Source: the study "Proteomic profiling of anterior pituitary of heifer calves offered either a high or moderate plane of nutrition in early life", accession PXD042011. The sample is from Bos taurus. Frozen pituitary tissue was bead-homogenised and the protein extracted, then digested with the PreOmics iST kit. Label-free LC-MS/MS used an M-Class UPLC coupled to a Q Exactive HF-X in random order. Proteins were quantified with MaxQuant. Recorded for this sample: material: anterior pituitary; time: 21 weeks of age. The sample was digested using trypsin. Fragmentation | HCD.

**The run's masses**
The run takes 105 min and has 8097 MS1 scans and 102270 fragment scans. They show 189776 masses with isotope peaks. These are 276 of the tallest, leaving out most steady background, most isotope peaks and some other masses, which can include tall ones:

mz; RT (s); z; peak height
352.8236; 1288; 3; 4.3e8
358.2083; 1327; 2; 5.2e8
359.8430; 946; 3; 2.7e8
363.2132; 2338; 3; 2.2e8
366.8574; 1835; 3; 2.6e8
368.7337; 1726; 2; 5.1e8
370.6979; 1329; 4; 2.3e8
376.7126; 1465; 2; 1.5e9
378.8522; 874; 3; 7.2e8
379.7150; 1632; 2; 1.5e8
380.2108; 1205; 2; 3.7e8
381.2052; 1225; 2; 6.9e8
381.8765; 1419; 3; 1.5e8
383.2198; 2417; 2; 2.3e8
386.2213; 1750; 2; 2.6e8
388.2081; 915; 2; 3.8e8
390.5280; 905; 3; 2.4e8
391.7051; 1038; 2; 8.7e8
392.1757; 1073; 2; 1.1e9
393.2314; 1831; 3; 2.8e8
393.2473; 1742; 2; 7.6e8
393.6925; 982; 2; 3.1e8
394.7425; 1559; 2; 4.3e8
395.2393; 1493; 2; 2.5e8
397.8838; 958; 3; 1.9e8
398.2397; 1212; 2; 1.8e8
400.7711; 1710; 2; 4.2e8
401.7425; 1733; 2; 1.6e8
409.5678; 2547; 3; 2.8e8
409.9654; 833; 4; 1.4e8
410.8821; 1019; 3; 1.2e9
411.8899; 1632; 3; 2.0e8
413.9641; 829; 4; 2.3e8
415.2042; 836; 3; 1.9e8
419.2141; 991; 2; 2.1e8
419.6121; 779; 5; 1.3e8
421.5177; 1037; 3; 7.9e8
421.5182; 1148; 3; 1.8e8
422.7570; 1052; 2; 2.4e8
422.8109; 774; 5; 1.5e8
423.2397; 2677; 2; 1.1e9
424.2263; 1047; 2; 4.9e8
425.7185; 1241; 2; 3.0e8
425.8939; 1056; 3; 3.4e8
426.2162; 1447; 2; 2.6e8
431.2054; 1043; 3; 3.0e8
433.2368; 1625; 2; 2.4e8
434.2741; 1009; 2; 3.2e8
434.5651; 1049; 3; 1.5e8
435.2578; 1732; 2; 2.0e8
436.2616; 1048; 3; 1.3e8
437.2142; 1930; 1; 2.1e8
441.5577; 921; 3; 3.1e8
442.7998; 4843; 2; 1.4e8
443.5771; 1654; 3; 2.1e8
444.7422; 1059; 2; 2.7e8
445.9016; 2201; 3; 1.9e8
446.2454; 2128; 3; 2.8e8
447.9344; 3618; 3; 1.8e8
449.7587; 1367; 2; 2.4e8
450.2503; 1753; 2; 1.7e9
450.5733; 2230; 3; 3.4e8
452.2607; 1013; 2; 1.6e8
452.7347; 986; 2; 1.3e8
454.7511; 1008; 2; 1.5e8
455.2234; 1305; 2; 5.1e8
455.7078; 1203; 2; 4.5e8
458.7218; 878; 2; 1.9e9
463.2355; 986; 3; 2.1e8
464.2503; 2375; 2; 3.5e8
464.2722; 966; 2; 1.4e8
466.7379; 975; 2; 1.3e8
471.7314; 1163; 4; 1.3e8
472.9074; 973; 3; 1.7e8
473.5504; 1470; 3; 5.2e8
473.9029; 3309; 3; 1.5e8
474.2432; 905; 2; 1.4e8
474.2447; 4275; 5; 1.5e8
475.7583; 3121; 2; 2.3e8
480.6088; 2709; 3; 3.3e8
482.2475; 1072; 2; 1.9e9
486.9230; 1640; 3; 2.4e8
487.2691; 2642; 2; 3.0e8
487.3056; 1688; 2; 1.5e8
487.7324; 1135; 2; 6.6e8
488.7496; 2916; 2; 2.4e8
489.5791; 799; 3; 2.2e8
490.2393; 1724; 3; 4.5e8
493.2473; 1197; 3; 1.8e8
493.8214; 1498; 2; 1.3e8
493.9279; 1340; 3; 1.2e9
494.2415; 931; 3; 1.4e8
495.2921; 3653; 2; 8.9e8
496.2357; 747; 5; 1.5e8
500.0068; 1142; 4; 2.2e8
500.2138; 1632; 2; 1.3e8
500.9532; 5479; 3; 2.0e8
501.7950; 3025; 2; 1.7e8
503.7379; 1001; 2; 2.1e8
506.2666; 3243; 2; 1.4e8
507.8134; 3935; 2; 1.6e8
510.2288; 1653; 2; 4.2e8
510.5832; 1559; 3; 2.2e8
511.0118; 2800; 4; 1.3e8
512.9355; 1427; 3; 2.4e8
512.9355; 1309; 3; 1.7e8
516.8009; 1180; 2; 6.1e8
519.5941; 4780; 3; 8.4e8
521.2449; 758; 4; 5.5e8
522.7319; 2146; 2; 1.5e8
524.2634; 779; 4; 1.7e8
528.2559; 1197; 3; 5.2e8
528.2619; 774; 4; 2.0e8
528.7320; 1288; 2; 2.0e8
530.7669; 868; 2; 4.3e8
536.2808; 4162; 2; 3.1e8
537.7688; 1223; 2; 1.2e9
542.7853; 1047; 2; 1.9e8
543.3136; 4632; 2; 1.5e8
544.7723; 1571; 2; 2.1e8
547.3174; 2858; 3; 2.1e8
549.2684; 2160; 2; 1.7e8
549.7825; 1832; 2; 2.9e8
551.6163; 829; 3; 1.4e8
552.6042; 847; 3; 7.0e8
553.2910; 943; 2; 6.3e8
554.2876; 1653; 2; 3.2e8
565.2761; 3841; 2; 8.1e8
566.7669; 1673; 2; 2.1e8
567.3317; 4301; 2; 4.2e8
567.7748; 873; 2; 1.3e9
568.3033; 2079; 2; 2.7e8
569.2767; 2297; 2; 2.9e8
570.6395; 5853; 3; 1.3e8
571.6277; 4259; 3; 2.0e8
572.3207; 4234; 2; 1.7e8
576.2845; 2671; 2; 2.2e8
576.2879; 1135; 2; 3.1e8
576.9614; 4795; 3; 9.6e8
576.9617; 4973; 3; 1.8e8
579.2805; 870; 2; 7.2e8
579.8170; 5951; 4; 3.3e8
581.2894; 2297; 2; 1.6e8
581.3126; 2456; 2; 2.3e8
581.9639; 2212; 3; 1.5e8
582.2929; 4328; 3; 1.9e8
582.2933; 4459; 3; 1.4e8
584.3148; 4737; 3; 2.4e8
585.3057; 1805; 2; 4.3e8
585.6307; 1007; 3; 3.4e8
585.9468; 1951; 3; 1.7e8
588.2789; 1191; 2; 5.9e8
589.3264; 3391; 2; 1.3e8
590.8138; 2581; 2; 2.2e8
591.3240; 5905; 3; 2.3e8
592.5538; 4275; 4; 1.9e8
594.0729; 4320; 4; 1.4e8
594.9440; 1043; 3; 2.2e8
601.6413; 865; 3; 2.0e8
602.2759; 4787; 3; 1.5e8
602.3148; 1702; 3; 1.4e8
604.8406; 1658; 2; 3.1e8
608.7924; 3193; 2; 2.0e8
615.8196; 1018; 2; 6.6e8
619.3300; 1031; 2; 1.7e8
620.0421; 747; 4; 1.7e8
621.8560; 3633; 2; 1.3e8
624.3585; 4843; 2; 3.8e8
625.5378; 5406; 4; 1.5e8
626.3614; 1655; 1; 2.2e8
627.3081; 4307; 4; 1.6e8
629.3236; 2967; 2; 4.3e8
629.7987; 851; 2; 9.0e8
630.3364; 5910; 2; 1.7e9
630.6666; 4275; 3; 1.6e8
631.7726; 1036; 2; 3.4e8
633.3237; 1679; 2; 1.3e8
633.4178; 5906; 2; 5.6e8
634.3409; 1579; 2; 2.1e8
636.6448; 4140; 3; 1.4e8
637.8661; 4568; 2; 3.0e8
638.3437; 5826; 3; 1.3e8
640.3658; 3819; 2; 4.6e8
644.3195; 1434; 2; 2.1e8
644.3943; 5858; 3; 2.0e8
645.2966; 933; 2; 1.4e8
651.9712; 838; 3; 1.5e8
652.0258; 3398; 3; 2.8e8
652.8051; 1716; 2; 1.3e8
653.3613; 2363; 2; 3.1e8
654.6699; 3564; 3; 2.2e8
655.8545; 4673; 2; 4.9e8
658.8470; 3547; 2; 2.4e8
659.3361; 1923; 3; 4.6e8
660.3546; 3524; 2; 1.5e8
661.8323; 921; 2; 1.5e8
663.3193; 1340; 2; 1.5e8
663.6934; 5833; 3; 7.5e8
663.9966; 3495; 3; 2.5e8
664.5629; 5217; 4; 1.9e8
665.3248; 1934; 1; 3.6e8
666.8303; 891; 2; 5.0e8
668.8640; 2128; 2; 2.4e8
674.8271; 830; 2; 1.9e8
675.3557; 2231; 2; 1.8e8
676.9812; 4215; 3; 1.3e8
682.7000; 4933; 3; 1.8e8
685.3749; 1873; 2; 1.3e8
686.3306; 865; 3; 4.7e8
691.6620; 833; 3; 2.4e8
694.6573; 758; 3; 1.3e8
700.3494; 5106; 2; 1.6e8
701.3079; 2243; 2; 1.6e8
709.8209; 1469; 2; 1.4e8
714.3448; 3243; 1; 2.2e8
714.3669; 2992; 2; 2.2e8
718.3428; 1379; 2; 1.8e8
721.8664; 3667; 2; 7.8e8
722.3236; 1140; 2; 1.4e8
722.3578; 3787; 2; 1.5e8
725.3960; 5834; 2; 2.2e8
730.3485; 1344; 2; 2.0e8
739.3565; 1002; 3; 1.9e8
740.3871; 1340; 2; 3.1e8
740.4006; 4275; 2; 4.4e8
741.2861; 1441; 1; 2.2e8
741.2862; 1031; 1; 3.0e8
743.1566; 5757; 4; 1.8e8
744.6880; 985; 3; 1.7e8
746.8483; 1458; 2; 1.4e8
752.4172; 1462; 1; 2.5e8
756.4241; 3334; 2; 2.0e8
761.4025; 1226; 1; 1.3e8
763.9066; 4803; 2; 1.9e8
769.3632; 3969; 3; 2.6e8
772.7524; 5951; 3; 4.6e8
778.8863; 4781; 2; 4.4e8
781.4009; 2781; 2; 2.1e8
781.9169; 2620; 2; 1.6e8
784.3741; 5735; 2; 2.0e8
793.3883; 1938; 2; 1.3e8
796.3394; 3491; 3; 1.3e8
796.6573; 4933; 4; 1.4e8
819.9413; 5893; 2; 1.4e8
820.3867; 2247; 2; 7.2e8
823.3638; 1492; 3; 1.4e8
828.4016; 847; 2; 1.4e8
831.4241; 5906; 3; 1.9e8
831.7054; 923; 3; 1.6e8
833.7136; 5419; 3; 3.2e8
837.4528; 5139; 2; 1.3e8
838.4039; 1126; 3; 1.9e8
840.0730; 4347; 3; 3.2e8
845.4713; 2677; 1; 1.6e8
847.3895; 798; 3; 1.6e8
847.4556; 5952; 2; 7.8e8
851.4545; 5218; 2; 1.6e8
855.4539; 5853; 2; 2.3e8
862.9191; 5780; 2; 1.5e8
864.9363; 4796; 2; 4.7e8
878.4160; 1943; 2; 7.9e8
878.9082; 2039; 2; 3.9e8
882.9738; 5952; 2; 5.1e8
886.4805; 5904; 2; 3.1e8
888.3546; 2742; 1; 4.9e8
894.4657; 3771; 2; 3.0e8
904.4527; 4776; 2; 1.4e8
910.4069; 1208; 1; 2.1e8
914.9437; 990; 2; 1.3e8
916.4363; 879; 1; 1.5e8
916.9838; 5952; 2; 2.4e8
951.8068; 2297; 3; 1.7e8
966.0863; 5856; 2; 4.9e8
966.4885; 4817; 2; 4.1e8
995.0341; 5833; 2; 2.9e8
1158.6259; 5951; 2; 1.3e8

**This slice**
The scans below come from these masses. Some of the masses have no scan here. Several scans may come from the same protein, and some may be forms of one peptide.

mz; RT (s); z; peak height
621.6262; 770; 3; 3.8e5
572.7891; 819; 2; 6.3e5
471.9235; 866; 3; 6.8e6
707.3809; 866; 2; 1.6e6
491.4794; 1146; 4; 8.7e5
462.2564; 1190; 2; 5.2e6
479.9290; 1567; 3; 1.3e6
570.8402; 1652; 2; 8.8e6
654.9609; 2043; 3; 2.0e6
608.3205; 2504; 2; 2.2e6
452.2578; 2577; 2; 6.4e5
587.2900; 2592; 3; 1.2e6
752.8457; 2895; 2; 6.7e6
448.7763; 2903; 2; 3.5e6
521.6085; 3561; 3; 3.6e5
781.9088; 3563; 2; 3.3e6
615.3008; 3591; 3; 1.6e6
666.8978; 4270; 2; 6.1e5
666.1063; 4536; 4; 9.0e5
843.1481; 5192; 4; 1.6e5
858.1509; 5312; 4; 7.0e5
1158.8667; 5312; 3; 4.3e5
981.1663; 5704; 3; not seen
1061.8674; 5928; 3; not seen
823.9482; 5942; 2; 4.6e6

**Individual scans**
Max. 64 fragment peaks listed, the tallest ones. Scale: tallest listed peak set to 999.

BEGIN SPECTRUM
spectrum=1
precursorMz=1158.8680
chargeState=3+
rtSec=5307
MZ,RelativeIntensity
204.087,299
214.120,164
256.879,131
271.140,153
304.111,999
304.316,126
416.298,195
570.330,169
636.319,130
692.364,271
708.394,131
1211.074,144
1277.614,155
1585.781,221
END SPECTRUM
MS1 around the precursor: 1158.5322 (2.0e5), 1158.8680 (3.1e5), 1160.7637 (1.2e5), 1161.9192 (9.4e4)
Top candidate: VNGSYEALSGGSTSEGFEDFTGGVTEWYELRK selected as M+2, probability 60%
Protein: Calpain-1 catalytic subunit (CAPN1, Q27970), if the peptide is right
Fragment annotation: b2 = 214.120; b3 = 271.140; y3 = 416.298; y5 = 708.394; y13 = 1585.781

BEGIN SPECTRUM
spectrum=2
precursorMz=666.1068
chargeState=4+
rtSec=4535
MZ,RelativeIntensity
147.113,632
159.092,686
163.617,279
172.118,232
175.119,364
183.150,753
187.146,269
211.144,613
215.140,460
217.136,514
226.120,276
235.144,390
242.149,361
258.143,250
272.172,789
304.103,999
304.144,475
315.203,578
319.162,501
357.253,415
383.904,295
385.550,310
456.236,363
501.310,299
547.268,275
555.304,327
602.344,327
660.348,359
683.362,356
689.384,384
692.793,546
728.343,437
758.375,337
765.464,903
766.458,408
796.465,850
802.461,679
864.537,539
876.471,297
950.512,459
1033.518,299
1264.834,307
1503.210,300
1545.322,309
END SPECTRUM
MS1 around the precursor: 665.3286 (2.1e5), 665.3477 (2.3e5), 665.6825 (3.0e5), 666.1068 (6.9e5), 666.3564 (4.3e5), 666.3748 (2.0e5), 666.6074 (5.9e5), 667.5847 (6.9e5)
Top candidate: DMRPVETHSLQTLHTILSTGSPLK, probability 90%
Protein: Acetoacetyl-CoA synthetase (AACS, A0A3Q1MCE5)
Fragment annotation: y1 = 147.113; y5-H2O++ = 242.149; y3 = 357.253; y5 = 501.310; y6 = 602.344; y7 = 689.384; b6 = 728.343; y15-NH3++ = 796.465; y8 = 802.461

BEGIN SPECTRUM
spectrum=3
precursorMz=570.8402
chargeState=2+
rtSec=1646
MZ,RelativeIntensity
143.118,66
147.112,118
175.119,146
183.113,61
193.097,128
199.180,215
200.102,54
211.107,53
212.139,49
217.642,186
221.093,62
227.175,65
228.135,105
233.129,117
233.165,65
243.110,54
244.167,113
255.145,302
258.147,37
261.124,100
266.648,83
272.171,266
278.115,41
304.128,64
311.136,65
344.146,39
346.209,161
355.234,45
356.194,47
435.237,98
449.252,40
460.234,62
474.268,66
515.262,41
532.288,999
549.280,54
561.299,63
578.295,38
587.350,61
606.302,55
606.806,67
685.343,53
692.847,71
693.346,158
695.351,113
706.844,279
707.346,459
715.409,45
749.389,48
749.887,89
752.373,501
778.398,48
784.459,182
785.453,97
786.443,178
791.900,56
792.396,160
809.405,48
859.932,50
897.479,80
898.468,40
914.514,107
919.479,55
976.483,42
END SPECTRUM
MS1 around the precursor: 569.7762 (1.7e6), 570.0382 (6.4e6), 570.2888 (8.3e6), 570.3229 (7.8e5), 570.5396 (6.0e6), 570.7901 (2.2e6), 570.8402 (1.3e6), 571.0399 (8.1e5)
Top candidate: LLQAQLQAQK, probability 99%
Protein: Pre-B-cell leukemia transcription factor-interacting protein 1 (PBXIP1, A6QLY7)
Fragment annotation: y1 = 147.112; a2 = 199.180; b2 = 227.175; y2-NH3 = 258.147; y3 = 346.209; b3 = 355.234; y4 = 474.268; y5 = 587.350; y6 = 715.409; y7 = 786.443; y8-NH3 = 897.479; y8 = 914.514

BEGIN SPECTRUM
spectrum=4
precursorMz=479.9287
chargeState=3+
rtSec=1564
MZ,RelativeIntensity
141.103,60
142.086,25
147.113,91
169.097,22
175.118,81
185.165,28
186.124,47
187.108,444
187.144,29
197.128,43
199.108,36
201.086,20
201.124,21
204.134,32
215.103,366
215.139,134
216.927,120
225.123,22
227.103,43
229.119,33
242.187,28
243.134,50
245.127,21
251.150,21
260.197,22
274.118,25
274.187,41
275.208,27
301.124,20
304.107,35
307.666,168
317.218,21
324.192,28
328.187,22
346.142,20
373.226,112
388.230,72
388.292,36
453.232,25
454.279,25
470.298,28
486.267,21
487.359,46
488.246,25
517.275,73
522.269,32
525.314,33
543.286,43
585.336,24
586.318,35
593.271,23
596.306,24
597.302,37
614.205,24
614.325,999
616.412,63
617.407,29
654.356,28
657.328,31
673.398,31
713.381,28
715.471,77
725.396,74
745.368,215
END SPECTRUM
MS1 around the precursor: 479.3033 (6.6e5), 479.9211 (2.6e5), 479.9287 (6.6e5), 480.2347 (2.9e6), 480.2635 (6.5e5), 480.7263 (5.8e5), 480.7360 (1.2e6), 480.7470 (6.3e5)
Top candidate: (+57.02)-KLDEAVAEAHLGK, probability 50% / K(+57.02)LDEAVAEAHLGK, probability 20%
The site of the modification is ambiguous.
Protein: Adenosylhomocysteinase (AHCY, Q3MHL4), if the peptide is right
Fragment annotation (best match): b2-H2O++ = 141.103; y1 = 147.113; b1 = 186.124; y2-NH3 = 187.108; b3-NH3++ = 199.108; int(EA) = 201.086; int(LD-CO) = 201.124; y2 = 204.134; int(LD) = 229.119; int(HL) = 251.150; y3 = 317.218; y4 = 454.279; y5 = 525.314; b5-H2O = 596.306; y6 = 654.356; b6 = 713.381; y7 = 725.396

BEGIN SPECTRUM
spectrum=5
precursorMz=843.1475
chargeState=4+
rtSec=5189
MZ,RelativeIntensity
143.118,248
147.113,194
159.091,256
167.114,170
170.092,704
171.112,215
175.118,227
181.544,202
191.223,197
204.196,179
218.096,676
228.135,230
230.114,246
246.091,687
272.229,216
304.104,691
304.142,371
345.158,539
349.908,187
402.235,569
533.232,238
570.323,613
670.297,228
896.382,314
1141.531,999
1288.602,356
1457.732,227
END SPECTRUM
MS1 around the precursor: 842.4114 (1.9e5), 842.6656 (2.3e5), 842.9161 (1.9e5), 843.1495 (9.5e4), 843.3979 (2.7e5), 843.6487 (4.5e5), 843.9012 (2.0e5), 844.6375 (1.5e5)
Top candidate: NMVTQYWPDREPPPGEAIFPFNIHENDR, probability 90%
Protein: Importin 8 (IPO8, E1B8Q9)
Fragment annotation: imm W = 159.091; y1 = 175.118; a2 = 218.096; int(NI) = 228.135; int(TQ) = 230.114; b2 = 246.091; b3 = 345.158; y4 = 533.232; y5 = 670.297; y9 = 1141.531; y10 = 1288.602

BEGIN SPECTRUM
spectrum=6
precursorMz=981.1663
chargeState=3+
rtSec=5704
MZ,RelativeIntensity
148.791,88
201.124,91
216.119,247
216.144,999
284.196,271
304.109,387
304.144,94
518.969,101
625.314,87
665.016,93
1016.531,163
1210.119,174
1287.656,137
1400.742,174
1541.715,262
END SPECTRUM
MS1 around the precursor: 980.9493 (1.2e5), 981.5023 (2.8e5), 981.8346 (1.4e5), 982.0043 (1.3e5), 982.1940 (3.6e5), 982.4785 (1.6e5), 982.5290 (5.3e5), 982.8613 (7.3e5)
Top candidate: LRDADVQFLASALPPDTDPAFFEHLR, probability 60%
Protein: Nicotinate phosphoribosyltransferase (NAPRT, A5PK51), if the peptide is right
Fragment annotation: y8 = 1016.531; b12 = 1287.656; b13 = 1400.742; y13 = 1541.715

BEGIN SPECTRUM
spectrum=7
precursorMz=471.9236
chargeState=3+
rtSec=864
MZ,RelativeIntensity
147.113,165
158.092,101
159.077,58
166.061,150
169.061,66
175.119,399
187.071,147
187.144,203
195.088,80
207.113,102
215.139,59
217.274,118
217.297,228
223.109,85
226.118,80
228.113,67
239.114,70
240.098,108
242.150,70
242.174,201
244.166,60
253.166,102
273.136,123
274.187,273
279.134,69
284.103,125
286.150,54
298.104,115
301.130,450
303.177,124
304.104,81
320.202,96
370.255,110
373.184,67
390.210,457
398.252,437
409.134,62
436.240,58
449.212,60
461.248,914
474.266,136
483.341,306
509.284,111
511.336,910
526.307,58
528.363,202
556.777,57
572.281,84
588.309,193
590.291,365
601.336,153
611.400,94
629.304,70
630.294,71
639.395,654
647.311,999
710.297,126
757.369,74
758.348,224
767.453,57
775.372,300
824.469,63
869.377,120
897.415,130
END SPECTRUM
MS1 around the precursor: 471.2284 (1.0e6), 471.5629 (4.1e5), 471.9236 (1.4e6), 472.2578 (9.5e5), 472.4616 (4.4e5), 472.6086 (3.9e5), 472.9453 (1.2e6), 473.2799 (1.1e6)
Top candidate: LRGALQQGEASQR, probability 99%
Protein: Pre-B-cell leukemia transcription factor-interacting protein 1 (PBXIP1, A6QLY7)
Fragment annotation: y1-NH3 = 158.092; int(AS) = 159.077; int(GE-H2O) = 169.061; y1 = 175.119; int(GE) = 187.071; int(LQ) = 242.150; b2-NH3 = 253.166; y2-NH3 = 286.150; y2 = 303.177; b6++ = 320.202; a4 = 370.255; y3-NH3 = 373.184; y3 = 390.210; b4 = 398.252; y4 = 461.248; a5 = 483.341; b5 = 511.336; y5-H2O = 572.281; y5 = 590.291; a6 = 611.400; y6-H2O = 629.304; b6 = 639.395; y6 = 647.311; y7-NH3 = 758.348; b7 = 767.453; y7 = 775.372; b8 = 824.469

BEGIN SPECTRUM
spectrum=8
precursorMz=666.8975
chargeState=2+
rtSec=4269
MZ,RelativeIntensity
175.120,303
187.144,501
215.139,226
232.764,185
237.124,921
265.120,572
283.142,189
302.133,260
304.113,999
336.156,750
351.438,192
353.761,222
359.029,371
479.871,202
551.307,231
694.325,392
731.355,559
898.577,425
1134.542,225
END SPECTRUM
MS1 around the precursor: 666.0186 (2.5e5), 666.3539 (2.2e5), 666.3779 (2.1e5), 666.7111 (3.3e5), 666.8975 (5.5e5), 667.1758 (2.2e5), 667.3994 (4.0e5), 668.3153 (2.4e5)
Top candidate: TYAVGIQQVLLK, probability 90%
Protein: Importin 8 (IPO8, E1B8Q9)
Fragment annotation: a2 = 237.124; b2 = 265.120; b3 = 336.156; y8 = 898.577

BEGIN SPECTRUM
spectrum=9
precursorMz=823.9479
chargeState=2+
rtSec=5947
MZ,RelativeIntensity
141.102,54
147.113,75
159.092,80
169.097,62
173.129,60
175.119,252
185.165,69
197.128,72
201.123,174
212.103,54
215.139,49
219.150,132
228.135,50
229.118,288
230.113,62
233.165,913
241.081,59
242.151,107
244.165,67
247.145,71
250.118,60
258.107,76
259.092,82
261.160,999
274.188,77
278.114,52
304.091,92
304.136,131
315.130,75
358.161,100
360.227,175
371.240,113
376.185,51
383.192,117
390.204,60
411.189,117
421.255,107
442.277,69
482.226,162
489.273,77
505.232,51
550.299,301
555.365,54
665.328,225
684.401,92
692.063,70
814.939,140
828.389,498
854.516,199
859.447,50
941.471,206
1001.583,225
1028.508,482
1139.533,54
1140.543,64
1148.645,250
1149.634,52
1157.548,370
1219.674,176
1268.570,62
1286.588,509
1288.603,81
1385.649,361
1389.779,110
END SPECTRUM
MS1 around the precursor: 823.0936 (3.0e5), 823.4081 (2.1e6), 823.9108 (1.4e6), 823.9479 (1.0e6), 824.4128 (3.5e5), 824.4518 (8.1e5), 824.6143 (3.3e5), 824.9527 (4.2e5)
Top candidate: QEGLAFFGIELAPVR, probability 99%
Protein: Pre-B-cell leukemia transcription factor-interacting protein 1 (PBXIP1, A6QLY7)
Fragment annotation: y1 = 175.119; a2 = 230.113; b2-NH3 = 241.081; int(GLA) = 242.151; b2 = 258.107; y2 = 274.188; b3 = 315.130; y3 = 371.240; b4-NH3 = 411.189; y4 = 442.277; b5-NH3 = 482.226; y5 = 555.365; y6 = 684.401; precursor-H2O++ = 814.939; y8 = 854.516; y9 = 1001.583; y10 = 1148.645; y11 = 1219.674; y13 = 1389.779
Probable co-eluting peptide: LFVEESIYDEFVR/2 at m/z 823.41, with b2 = 261.160; b3 = 360.227; y3 = 421.255; b4 = 489.273; y4 = 550.299; y5 = 665.328; y6 = 828.389; y7 = 941.471; y8 = 1028.508; y9 = 1157.548; y10 = 1286.588; y11 = 1385.649

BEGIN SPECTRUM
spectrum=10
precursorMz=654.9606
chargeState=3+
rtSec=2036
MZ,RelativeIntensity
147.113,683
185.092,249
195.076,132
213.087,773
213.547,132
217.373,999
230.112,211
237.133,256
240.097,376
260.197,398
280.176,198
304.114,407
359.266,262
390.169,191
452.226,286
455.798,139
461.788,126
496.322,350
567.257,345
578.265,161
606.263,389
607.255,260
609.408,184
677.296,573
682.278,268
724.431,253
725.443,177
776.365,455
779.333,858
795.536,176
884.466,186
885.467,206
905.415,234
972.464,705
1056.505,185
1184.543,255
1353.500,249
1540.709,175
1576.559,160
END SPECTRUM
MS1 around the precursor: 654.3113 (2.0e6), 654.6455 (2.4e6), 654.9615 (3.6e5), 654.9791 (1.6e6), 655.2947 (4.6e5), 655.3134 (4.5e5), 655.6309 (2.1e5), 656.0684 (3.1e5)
Top candidate: IRLEETDDPDPDDYGGR, probability 90%
Protein: Calpain-1 catalytic subunit (CAPN1, Q27970)
Fragment annotation: y7++ = 390.169; y4 = 452.226; y5 = 567.257; y6 = 682.278; y7 = 779.333; b8 = 972.464; b10 = 1184.543

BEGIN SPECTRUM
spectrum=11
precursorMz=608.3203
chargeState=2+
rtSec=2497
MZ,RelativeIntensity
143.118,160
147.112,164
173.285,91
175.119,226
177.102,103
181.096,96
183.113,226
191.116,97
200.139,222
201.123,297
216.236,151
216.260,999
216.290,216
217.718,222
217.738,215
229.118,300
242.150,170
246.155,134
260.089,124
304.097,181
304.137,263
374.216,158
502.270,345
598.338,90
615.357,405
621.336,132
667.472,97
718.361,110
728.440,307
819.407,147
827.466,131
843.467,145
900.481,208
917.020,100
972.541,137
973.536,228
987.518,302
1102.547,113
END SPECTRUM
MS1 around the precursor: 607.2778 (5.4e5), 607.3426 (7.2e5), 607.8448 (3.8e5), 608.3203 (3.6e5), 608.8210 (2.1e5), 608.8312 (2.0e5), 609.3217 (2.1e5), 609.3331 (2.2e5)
Top candidate: LDSGDLLQQAR, probability 99%
Protein: Nicotinate phosphoribosyltransferase (NAPRT, A5PK51)
Fragment annotation: y1 = 175.119; a2 = 201.123; b2 = 229.118; y2 = 246.155; int(DSG) = 260.089; y3 = 374.216; y4 = 502.270; y5 = 615.357; y6 = 728.440; y7 = 843.467; y8 = 900.481; y9 = 987.518; y10 = 1102.547

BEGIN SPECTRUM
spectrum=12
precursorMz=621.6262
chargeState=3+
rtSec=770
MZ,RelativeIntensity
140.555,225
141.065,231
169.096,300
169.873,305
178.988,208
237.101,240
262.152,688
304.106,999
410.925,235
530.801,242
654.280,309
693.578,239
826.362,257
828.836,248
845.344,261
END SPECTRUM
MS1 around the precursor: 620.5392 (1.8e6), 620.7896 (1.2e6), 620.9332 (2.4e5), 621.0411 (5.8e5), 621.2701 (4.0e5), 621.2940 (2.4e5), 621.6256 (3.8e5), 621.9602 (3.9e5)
Top candidate: RLHDEKEETAGGYDSR, probability 60%
Protein: Diaphanous related formin 1 (DIAPH1, A0ABI0NVG4), if the peptide is right
Fragment annotation: y2 = 262.152; y6 = 654.280; y8 = 826.362

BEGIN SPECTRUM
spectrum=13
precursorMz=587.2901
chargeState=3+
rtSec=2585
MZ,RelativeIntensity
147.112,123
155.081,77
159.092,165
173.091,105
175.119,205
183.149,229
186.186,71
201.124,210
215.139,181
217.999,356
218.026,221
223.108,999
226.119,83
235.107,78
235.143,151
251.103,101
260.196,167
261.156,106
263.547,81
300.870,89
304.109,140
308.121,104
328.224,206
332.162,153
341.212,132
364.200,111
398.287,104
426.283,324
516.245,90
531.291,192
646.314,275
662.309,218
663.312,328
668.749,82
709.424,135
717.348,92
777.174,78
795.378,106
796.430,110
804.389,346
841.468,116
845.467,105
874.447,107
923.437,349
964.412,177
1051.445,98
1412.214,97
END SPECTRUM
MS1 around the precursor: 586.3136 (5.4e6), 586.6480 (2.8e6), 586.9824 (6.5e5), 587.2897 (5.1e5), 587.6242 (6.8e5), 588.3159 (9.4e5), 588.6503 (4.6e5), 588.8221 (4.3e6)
Top candidate: VRGLPWSC(+57.02)SADEVQR, probability 99%
Protein: Heterogeneous nuclear ribonucleoprotein H1 (HNRNPH1, A0A3Q1MIM4)
Fragment annotation: imm W = 159.092; y1 = 175.119; a4 = 398.287; b4 = 426.283; y4 = 531.291; y5 = 646.314; b6 = 709.424; y6 = 717.348; y7 = 804.389; y8 = 964.412; y9 = 1051.445

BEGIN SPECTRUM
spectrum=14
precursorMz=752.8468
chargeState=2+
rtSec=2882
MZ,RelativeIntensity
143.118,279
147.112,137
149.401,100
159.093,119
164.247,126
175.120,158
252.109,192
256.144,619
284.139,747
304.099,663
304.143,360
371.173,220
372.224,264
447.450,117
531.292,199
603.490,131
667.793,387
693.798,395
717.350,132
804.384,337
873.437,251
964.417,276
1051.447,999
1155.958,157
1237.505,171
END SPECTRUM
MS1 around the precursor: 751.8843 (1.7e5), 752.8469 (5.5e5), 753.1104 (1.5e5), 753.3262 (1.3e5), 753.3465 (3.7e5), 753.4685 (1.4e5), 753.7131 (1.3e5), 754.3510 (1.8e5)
Relative to scan 13, this peptide measures about 255.17 Da lighter. Shared peaks include that scan's y1, y4, y6, y7, y8 and y9.
Top candidate: GLPWSC(+57.02)SADEVQR, probability 99%
Protein: Heterogeneous nuclear ribonucleoprotein H1 (HNRNPH1, A0A3Q1MIM4)
Fragment annotation: a2 = 143.118; imm W = 159.093; y1 = 175.120; int(PW-CO) = 256.144; int(PW) = 284.139; int(PWS) = 371.173; y4 = 531.292; y11++ = 667.793; y6 = 717.350; y7 = 804.384; y8 = 964.417; y9 = 1051.447; y10 = 1237.505

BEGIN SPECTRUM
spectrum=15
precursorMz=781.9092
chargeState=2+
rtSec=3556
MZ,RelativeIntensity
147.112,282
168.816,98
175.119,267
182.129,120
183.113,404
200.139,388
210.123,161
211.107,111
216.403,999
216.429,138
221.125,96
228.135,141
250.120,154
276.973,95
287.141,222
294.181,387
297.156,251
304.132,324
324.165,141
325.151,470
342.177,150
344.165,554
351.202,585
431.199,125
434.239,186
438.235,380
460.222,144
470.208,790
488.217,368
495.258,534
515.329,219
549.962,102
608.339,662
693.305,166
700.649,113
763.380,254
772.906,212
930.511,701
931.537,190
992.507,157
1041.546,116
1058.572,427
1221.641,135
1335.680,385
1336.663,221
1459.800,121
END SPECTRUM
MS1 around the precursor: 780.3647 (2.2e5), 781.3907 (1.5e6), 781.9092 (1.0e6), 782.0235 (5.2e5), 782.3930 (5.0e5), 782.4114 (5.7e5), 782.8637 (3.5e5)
Top candidate: QVNYQGQMVNLIR, probability 99%
Protein: Calpain-1 catalytic subunit (CAPN1, Q27970)
Fragment annotation: y1 = 175.119; a2 = 200.139; b2-H2O = 210.123; b2-NH3 = 211.107; b2 = 228.135; b3-H2O = 324.165; b3-NH3 = 325.151; b3 = 342.177; b4-NH3 = 488.217; y4 = 515.329; precursor-H2O++ = 772.906; y8 = 930.511; y9-NH3 = 1041.546; y9 = 1058.572; y10 = 1221.641; y11 = 1335.680

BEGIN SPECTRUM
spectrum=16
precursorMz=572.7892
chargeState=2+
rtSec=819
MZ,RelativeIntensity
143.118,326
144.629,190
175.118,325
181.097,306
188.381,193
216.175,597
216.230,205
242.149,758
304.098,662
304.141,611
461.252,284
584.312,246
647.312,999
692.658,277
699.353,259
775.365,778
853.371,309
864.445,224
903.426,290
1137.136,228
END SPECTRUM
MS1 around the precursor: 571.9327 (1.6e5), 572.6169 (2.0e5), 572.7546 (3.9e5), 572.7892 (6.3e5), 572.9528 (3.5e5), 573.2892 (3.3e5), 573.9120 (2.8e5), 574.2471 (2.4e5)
Relative to scan 7, the neutral mass is about 269.19 Da lighter. Recurring here: that scan's y1, y4, y6 and y7. Moved by the same mass: that scan's b5 to 242.149 (b3 here).
Top candidate: GALQQGEASQR, probability 99%
Protein: Pre-B-cell leukemia transcription factor-interacting protein 1 (PBXIP1, A6QLY7)
Fragment annotation: y1 = 175.118; b3 = 242.149; y4 = 461.252; y6 = 647.312; y7 = 775.365; y8 = 903.426

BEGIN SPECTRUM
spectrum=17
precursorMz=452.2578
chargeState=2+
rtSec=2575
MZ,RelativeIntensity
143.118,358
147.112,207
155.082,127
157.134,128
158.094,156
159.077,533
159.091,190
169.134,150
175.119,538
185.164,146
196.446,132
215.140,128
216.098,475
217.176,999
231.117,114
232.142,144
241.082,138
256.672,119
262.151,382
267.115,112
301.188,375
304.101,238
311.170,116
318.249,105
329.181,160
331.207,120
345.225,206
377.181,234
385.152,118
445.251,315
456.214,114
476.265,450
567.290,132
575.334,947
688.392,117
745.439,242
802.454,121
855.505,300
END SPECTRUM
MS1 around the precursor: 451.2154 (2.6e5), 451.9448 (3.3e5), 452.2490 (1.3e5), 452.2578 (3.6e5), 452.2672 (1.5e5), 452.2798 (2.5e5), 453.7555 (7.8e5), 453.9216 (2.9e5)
Top candidate: TGGIVMLGR, probability 99%
Protein: Acetoacetyl-CoA synthetase (AACS, A0A3Q1MCE5)
Fragment annotation: y1-NH3 = 158.094; b2 = 159.077; y1 = 175.119; b3 = 216.098; int(VM) = 231.117; y2 = 232.142; a4 = 301.188; b4-H2O = 311.170; b4 = 329.181; y3 = 345.225; y4 = 476.265; y5 = 575.334; y7 = 745.439; y8 = 802.454

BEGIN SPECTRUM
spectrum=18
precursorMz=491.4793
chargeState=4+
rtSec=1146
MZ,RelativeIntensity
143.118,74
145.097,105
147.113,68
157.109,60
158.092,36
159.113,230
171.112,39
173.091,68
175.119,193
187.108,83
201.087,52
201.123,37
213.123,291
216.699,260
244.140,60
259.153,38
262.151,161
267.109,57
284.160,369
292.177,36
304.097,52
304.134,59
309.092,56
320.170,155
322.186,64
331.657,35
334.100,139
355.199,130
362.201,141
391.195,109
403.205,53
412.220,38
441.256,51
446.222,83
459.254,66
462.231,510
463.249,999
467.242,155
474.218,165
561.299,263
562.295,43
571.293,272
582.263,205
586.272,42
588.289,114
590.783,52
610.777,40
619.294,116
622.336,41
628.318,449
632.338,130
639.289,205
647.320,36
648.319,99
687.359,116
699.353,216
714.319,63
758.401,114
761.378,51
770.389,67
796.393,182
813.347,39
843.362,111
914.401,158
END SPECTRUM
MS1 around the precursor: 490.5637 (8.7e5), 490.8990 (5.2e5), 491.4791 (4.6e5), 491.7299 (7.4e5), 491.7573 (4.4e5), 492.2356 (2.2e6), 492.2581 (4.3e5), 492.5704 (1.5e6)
Top candidate: RYFDGSGGNNHAVEHFR, probability 99%
Protein: Ubiquitin carboxyl-terminal hydrolase (USP5, F1N3P2)
Fragment annotation: y1-H2O = 157.109; y1-NH3 = 158.092; y1 = 175.119; a2 = 292.177; b2 = 320.170; y2 = 322.186; y3 = 459.254; b3 = 467.242; b4 = 582.263; y4 = 588.289; y10++ = 590.783; y11-NH3++ = 610.777; y11++ = 619.294; b5 = 639.289; y5 = 687.359; y6 = 758.401

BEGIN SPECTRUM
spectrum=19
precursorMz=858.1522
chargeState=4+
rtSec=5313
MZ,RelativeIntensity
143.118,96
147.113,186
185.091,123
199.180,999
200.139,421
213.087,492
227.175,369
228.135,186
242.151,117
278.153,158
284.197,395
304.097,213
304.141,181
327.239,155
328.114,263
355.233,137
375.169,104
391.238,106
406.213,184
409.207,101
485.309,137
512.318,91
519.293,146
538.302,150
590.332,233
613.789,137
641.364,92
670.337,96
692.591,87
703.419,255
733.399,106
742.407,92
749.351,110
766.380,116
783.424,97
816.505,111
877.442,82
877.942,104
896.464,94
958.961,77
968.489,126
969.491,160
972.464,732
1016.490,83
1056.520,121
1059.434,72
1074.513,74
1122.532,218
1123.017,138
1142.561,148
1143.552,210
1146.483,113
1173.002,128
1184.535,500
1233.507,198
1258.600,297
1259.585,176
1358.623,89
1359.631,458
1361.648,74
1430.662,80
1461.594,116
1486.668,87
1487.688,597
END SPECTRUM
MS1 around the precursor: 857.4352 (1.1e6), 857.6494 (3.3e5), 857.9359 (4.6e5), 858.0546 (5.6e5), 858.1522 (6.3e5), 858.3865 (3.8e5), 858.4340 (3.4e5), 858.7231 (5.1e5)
Top candidate: IRLEETDDPDPDDYGGRESGC(+57.02)SFLLALMQK selected as M+2, probability 90%
Protein: Calpain-1 catalytic subunit (CAPN1, Q27970)
Fragment annotation: y1 = 147.113; int(DDP) = 328.114; y3 = 406.213; b4 = 512.318; y4 = 519.293; y5 = 590.332; b5 = 641.364; y6 = 703.419; b6 = 742.407; y7 = 816.505; y16++ = 877.442; y16++ iso1 = 877.942; y17++ = 958.961; b8 = 972.464; y18++ = 1016.490; y20++ = 1122.532; b10 = 1184.535

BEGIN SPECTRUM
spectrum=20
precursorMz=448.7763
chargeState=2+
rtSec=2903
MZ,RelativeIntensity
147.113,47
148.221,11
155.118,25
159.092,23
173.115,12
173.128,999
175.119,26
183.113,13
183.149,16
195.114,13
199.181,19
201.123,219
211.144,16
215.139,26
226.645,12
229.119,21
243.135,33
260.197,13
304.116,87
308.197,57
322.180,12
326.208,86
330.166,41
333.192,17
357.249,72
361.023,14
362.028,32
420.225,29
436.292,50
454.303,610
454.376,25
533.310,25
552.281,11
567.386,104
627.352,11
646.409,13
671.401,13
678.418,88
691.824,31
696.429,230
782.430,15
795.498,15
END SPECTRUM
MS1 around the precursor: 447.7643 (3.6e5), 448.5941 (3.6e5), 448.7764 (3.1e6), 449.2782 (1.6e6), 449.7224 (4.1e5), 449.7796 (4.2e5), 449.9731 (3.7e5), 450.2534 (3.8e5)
Top candidate: TVELPPLK, probability 99%
Protein: Prostaglandin reductase 1 (PTGR1, Q3SZJ4)
Fragment annotation: y1 = 147.113; a2 = 173.128; b2-H2O = 183.113; int(LP-CO) = 183.149; int(PP) = 195.114; b2 = 201.123; int(LP) = 211.144; int(EL-CO) = 215.139; int(VE) = 229.119; int(EL) = 243.135; y2 = 260.197; int(LPP) = 308.197; b3 = 330.166; y3 = 357.249; y4-H2O = 436.292; y4 = 454.303; y5 = 567.386; y6-H2O = 678.418; y6 = 696.429; y7 = 795.498

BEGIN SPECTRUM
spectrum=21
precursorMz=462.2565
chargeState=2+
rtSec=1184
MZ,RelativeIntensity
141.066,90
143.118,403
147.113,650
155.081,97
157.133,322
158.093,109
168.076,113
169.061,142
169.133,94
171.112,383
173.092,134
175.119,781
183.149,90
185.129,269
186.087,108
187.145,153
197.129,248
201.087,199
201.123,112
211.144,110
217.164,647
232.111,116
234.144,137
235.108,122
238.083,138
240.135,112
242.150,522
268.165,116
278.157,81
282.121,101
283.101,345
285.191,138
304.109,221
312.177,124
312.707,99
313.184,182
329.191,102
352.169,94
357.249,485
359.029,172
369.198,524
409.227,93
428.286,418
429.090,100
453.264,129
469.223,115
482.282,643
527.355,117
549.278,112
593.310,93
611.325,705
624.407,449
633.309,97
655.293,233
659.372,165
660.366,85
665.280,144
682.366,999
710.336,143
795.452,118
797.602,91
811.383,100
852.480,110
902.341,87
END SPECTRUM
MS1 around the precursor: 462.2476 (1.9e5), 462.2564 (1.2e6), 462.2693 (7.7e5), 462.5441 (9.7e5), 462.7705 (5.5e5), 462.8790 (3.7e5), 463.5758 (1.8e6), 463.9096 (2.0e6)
Top candidate: AGLAELGHR, probability 99%
Protein: Pre-B-cell leukemia transcription factor-interacting protein 1 (PBXIP1, A6QLY7)
Fragment annotation: y1-NH3 = 158.093; y1 = 175.119; b3 = 242.150; a4 = 285.191; y2 = 312.177; b4 = 313.184; y3-NH3 = 352.169; y3 = 369.198; y4 = 482.282; y5-H2O = 593.310; y5 = 611.325; y6 = 682.366; y7 = 795.452

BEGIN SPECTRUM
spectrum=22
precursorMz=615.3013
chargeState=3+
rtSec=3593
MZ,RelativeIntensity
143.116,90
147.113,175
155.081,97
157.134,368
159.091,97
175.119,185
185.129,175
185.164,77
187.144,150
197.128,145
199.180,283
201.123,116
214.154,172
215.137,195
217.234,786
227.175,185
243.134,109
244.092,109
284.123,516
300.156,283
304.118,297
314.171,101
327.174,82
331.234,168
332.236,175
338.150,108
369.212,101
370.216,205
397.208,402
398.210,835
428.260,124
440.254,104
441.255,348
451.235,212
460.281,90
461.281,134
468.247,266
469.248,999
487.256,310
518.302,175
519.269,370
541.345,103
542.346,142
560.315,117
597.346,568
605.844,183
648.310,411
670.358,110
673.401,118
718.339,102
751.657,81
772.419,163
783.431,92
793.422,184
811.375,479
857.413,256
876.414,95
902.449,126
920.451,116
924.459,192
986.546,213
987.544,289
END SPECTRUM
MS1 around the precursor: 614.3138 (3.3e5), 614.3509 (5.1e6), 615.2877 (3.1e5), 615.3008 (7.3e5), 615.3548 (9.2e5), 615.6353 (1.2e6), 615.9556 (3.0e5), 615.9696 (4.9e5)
Top candidate: FRNWNTTLYEGTWR, probability 90%
Protein: Calpain-1 catalytic subunit (CAPN1, Q27970)
Fragment annotation: imm W = 159.091; y1 = 175.119; y4 = 519.269; y5 = 648.310; b5 = 718.339; y6 = 811.375; y7 = 924.459

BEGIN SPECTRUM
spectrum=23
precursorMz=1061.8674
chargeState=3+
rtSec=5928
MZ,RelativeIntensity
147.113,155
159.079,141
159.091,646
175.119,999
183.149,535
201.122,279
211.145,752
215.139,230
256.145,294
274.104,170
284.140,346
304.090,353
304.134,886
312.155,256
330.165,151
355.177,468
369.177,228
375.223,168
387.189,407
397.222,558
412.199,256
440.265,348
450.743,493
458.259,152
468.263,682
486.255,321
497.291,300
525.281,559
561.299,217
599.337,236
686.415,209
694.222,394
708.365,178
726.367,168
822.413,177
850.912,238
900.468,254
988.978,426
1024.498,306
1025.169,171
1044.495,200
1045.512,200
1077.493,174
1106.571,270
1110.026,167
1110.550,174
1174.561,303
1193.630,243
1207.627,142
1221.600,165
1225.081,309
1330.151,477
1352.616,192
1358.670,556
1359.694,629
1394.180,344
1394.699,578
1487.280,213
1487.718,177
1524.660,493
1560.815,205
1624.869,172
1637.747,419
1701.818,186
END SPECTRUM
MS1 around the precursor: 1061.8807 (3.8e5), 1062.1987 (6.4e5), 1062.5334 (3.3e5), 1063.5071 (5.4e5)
Top candidate: LPWAGPLTEELPLSPAYFGEDGIFRHDR, probability 90%
Protein: Pre-B-cell leukemia transcription factor-interacting protein 1 (PBXIP1, A6QLY7)
Fragment annotation: imm W = 159.091; y1 = 175.119; a2 = 183.149; b2 = 211.145; int(PWA) = 355.177; b3 = 397.222; a4 = 440.265; y7++ = 450.743; b4 = 468.263; b5 = 525.281; y7 = 900.468; y17++ = 988.978; y18++ = 1045.512; y19++ = 1110.026; y20++ = 1174.561; b11 = 1207.627; y21++ = 1225.081; y23++ = 1330.151; y24++ = 1358.670; y25++ = 1394.180

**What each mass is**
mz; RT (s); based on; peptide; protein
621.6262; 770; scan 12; RLHDEKEETAGGYDSR (uncertain); DIAPH1, if the peptide is right
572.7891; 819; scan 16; GALQQGEASQR; PBXIP1
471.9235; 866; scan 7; LRGALQQGEASQR; PBXIP1
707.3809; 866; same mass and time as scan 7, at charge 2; LRGALQQGEASQR; PBXIP1
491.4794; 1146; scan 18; RYFDGSGGNNHAVEHFR; USP5
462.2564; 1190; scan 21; AGLAELGHR; PBXIP1
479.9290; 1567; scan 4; (+57.02)-KLDEAVAEAHLGK (only a guess); AHCY, if the peptide is right
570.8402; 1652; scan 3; LLQAQLQAQK; PBXIP1
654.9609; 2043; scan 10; IRLEETDDPDPDDYGGR; CAPN1
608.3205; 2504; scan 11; LDSGDLLQQAR; NAPRT
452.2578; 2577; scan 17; TGGIVMLGR; AACS
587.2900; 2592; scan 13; VRGLPWSC(+57.02)SADEVQR; HNRNPH1
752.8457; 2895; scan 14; GLPWSC(+57.02)SADEVQR; HNRNPH1
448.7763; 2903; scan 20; TVELPPLK; PTGR1
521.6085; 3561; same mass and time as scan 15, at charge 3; QVNYQGQMVNLIR; CAPN1
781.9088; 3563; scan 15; QVNYQGQMVNLIR; CAPN1
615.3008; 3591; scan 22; FRNWNTTLYEGTWR; CAPN1
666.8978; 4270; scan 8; TYAVGIQQVLLK; IPO8
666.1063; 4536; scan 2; DMRPVETHSLQTLHTILSTGSPLK; AACS
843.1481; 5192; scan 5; NMVTQYWPDREPPPGEAIFPFNIHENDR; IPO8
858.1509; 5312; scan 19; IRLEETDDPDPDDYGGRESGC(+57.02)SFLLALMQK selected as M+2; CAPN1
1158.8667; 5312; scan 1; VNGSYEALSGGSTSEGFEDFTGGVTEWYELRK selected as M+2 (uncertain); CAPN1, if the peptide is right
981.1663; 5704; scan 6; LRDADVQFLASALPPDTDPAFFEHLR (uncertain); NAPRT, if the peptide is right
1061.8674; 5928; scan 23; LPWAGPLTEELPLSPAYFGEDGIFRHDR; PBXIP1
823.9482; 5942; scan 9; QEGLAFFGIELAPVR; PBXIP1

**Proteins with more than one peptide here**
- Scans 2 and 17: 2 peptides of Acetoacetyl-CoA synthetase (AACS, A0A3Q1MCE5). These scans cover residues 392-415 and 531-539 of its 672 residues.
- Scans 3, 7, 9, 16, 21 and 23: 6 peptides of Pre-B-cell leukemia transcription factor-interacting protein 1 (PBXIP1, A6QLY7). These scans cover residues 287-296, 316-328, 430-438, 598-612 and 627-654 of its 727 residues.
- Scans 5 and 8: 2 peptides of Importin 8 (IPO8, E1B8Q9). These scans cover residues 62-89 and 296-307 of its 1037 residues.
- Scans 10, 15, 19 and 22: 4 peptides of Calpain-1 catalytic subunit (CAPN1, Q27970). These scans cover residues 281-293, 363-376 and 399-428 of its 716 residues. Scan 1 may belong here too.
- Scans 13 and 14: 2 peptides of Heterogeneous nuclear ribonucleoprotein H1 (HNRNPH1, A0A3Q1MIM4). These scans cover residues 15-29 of its 439 residues.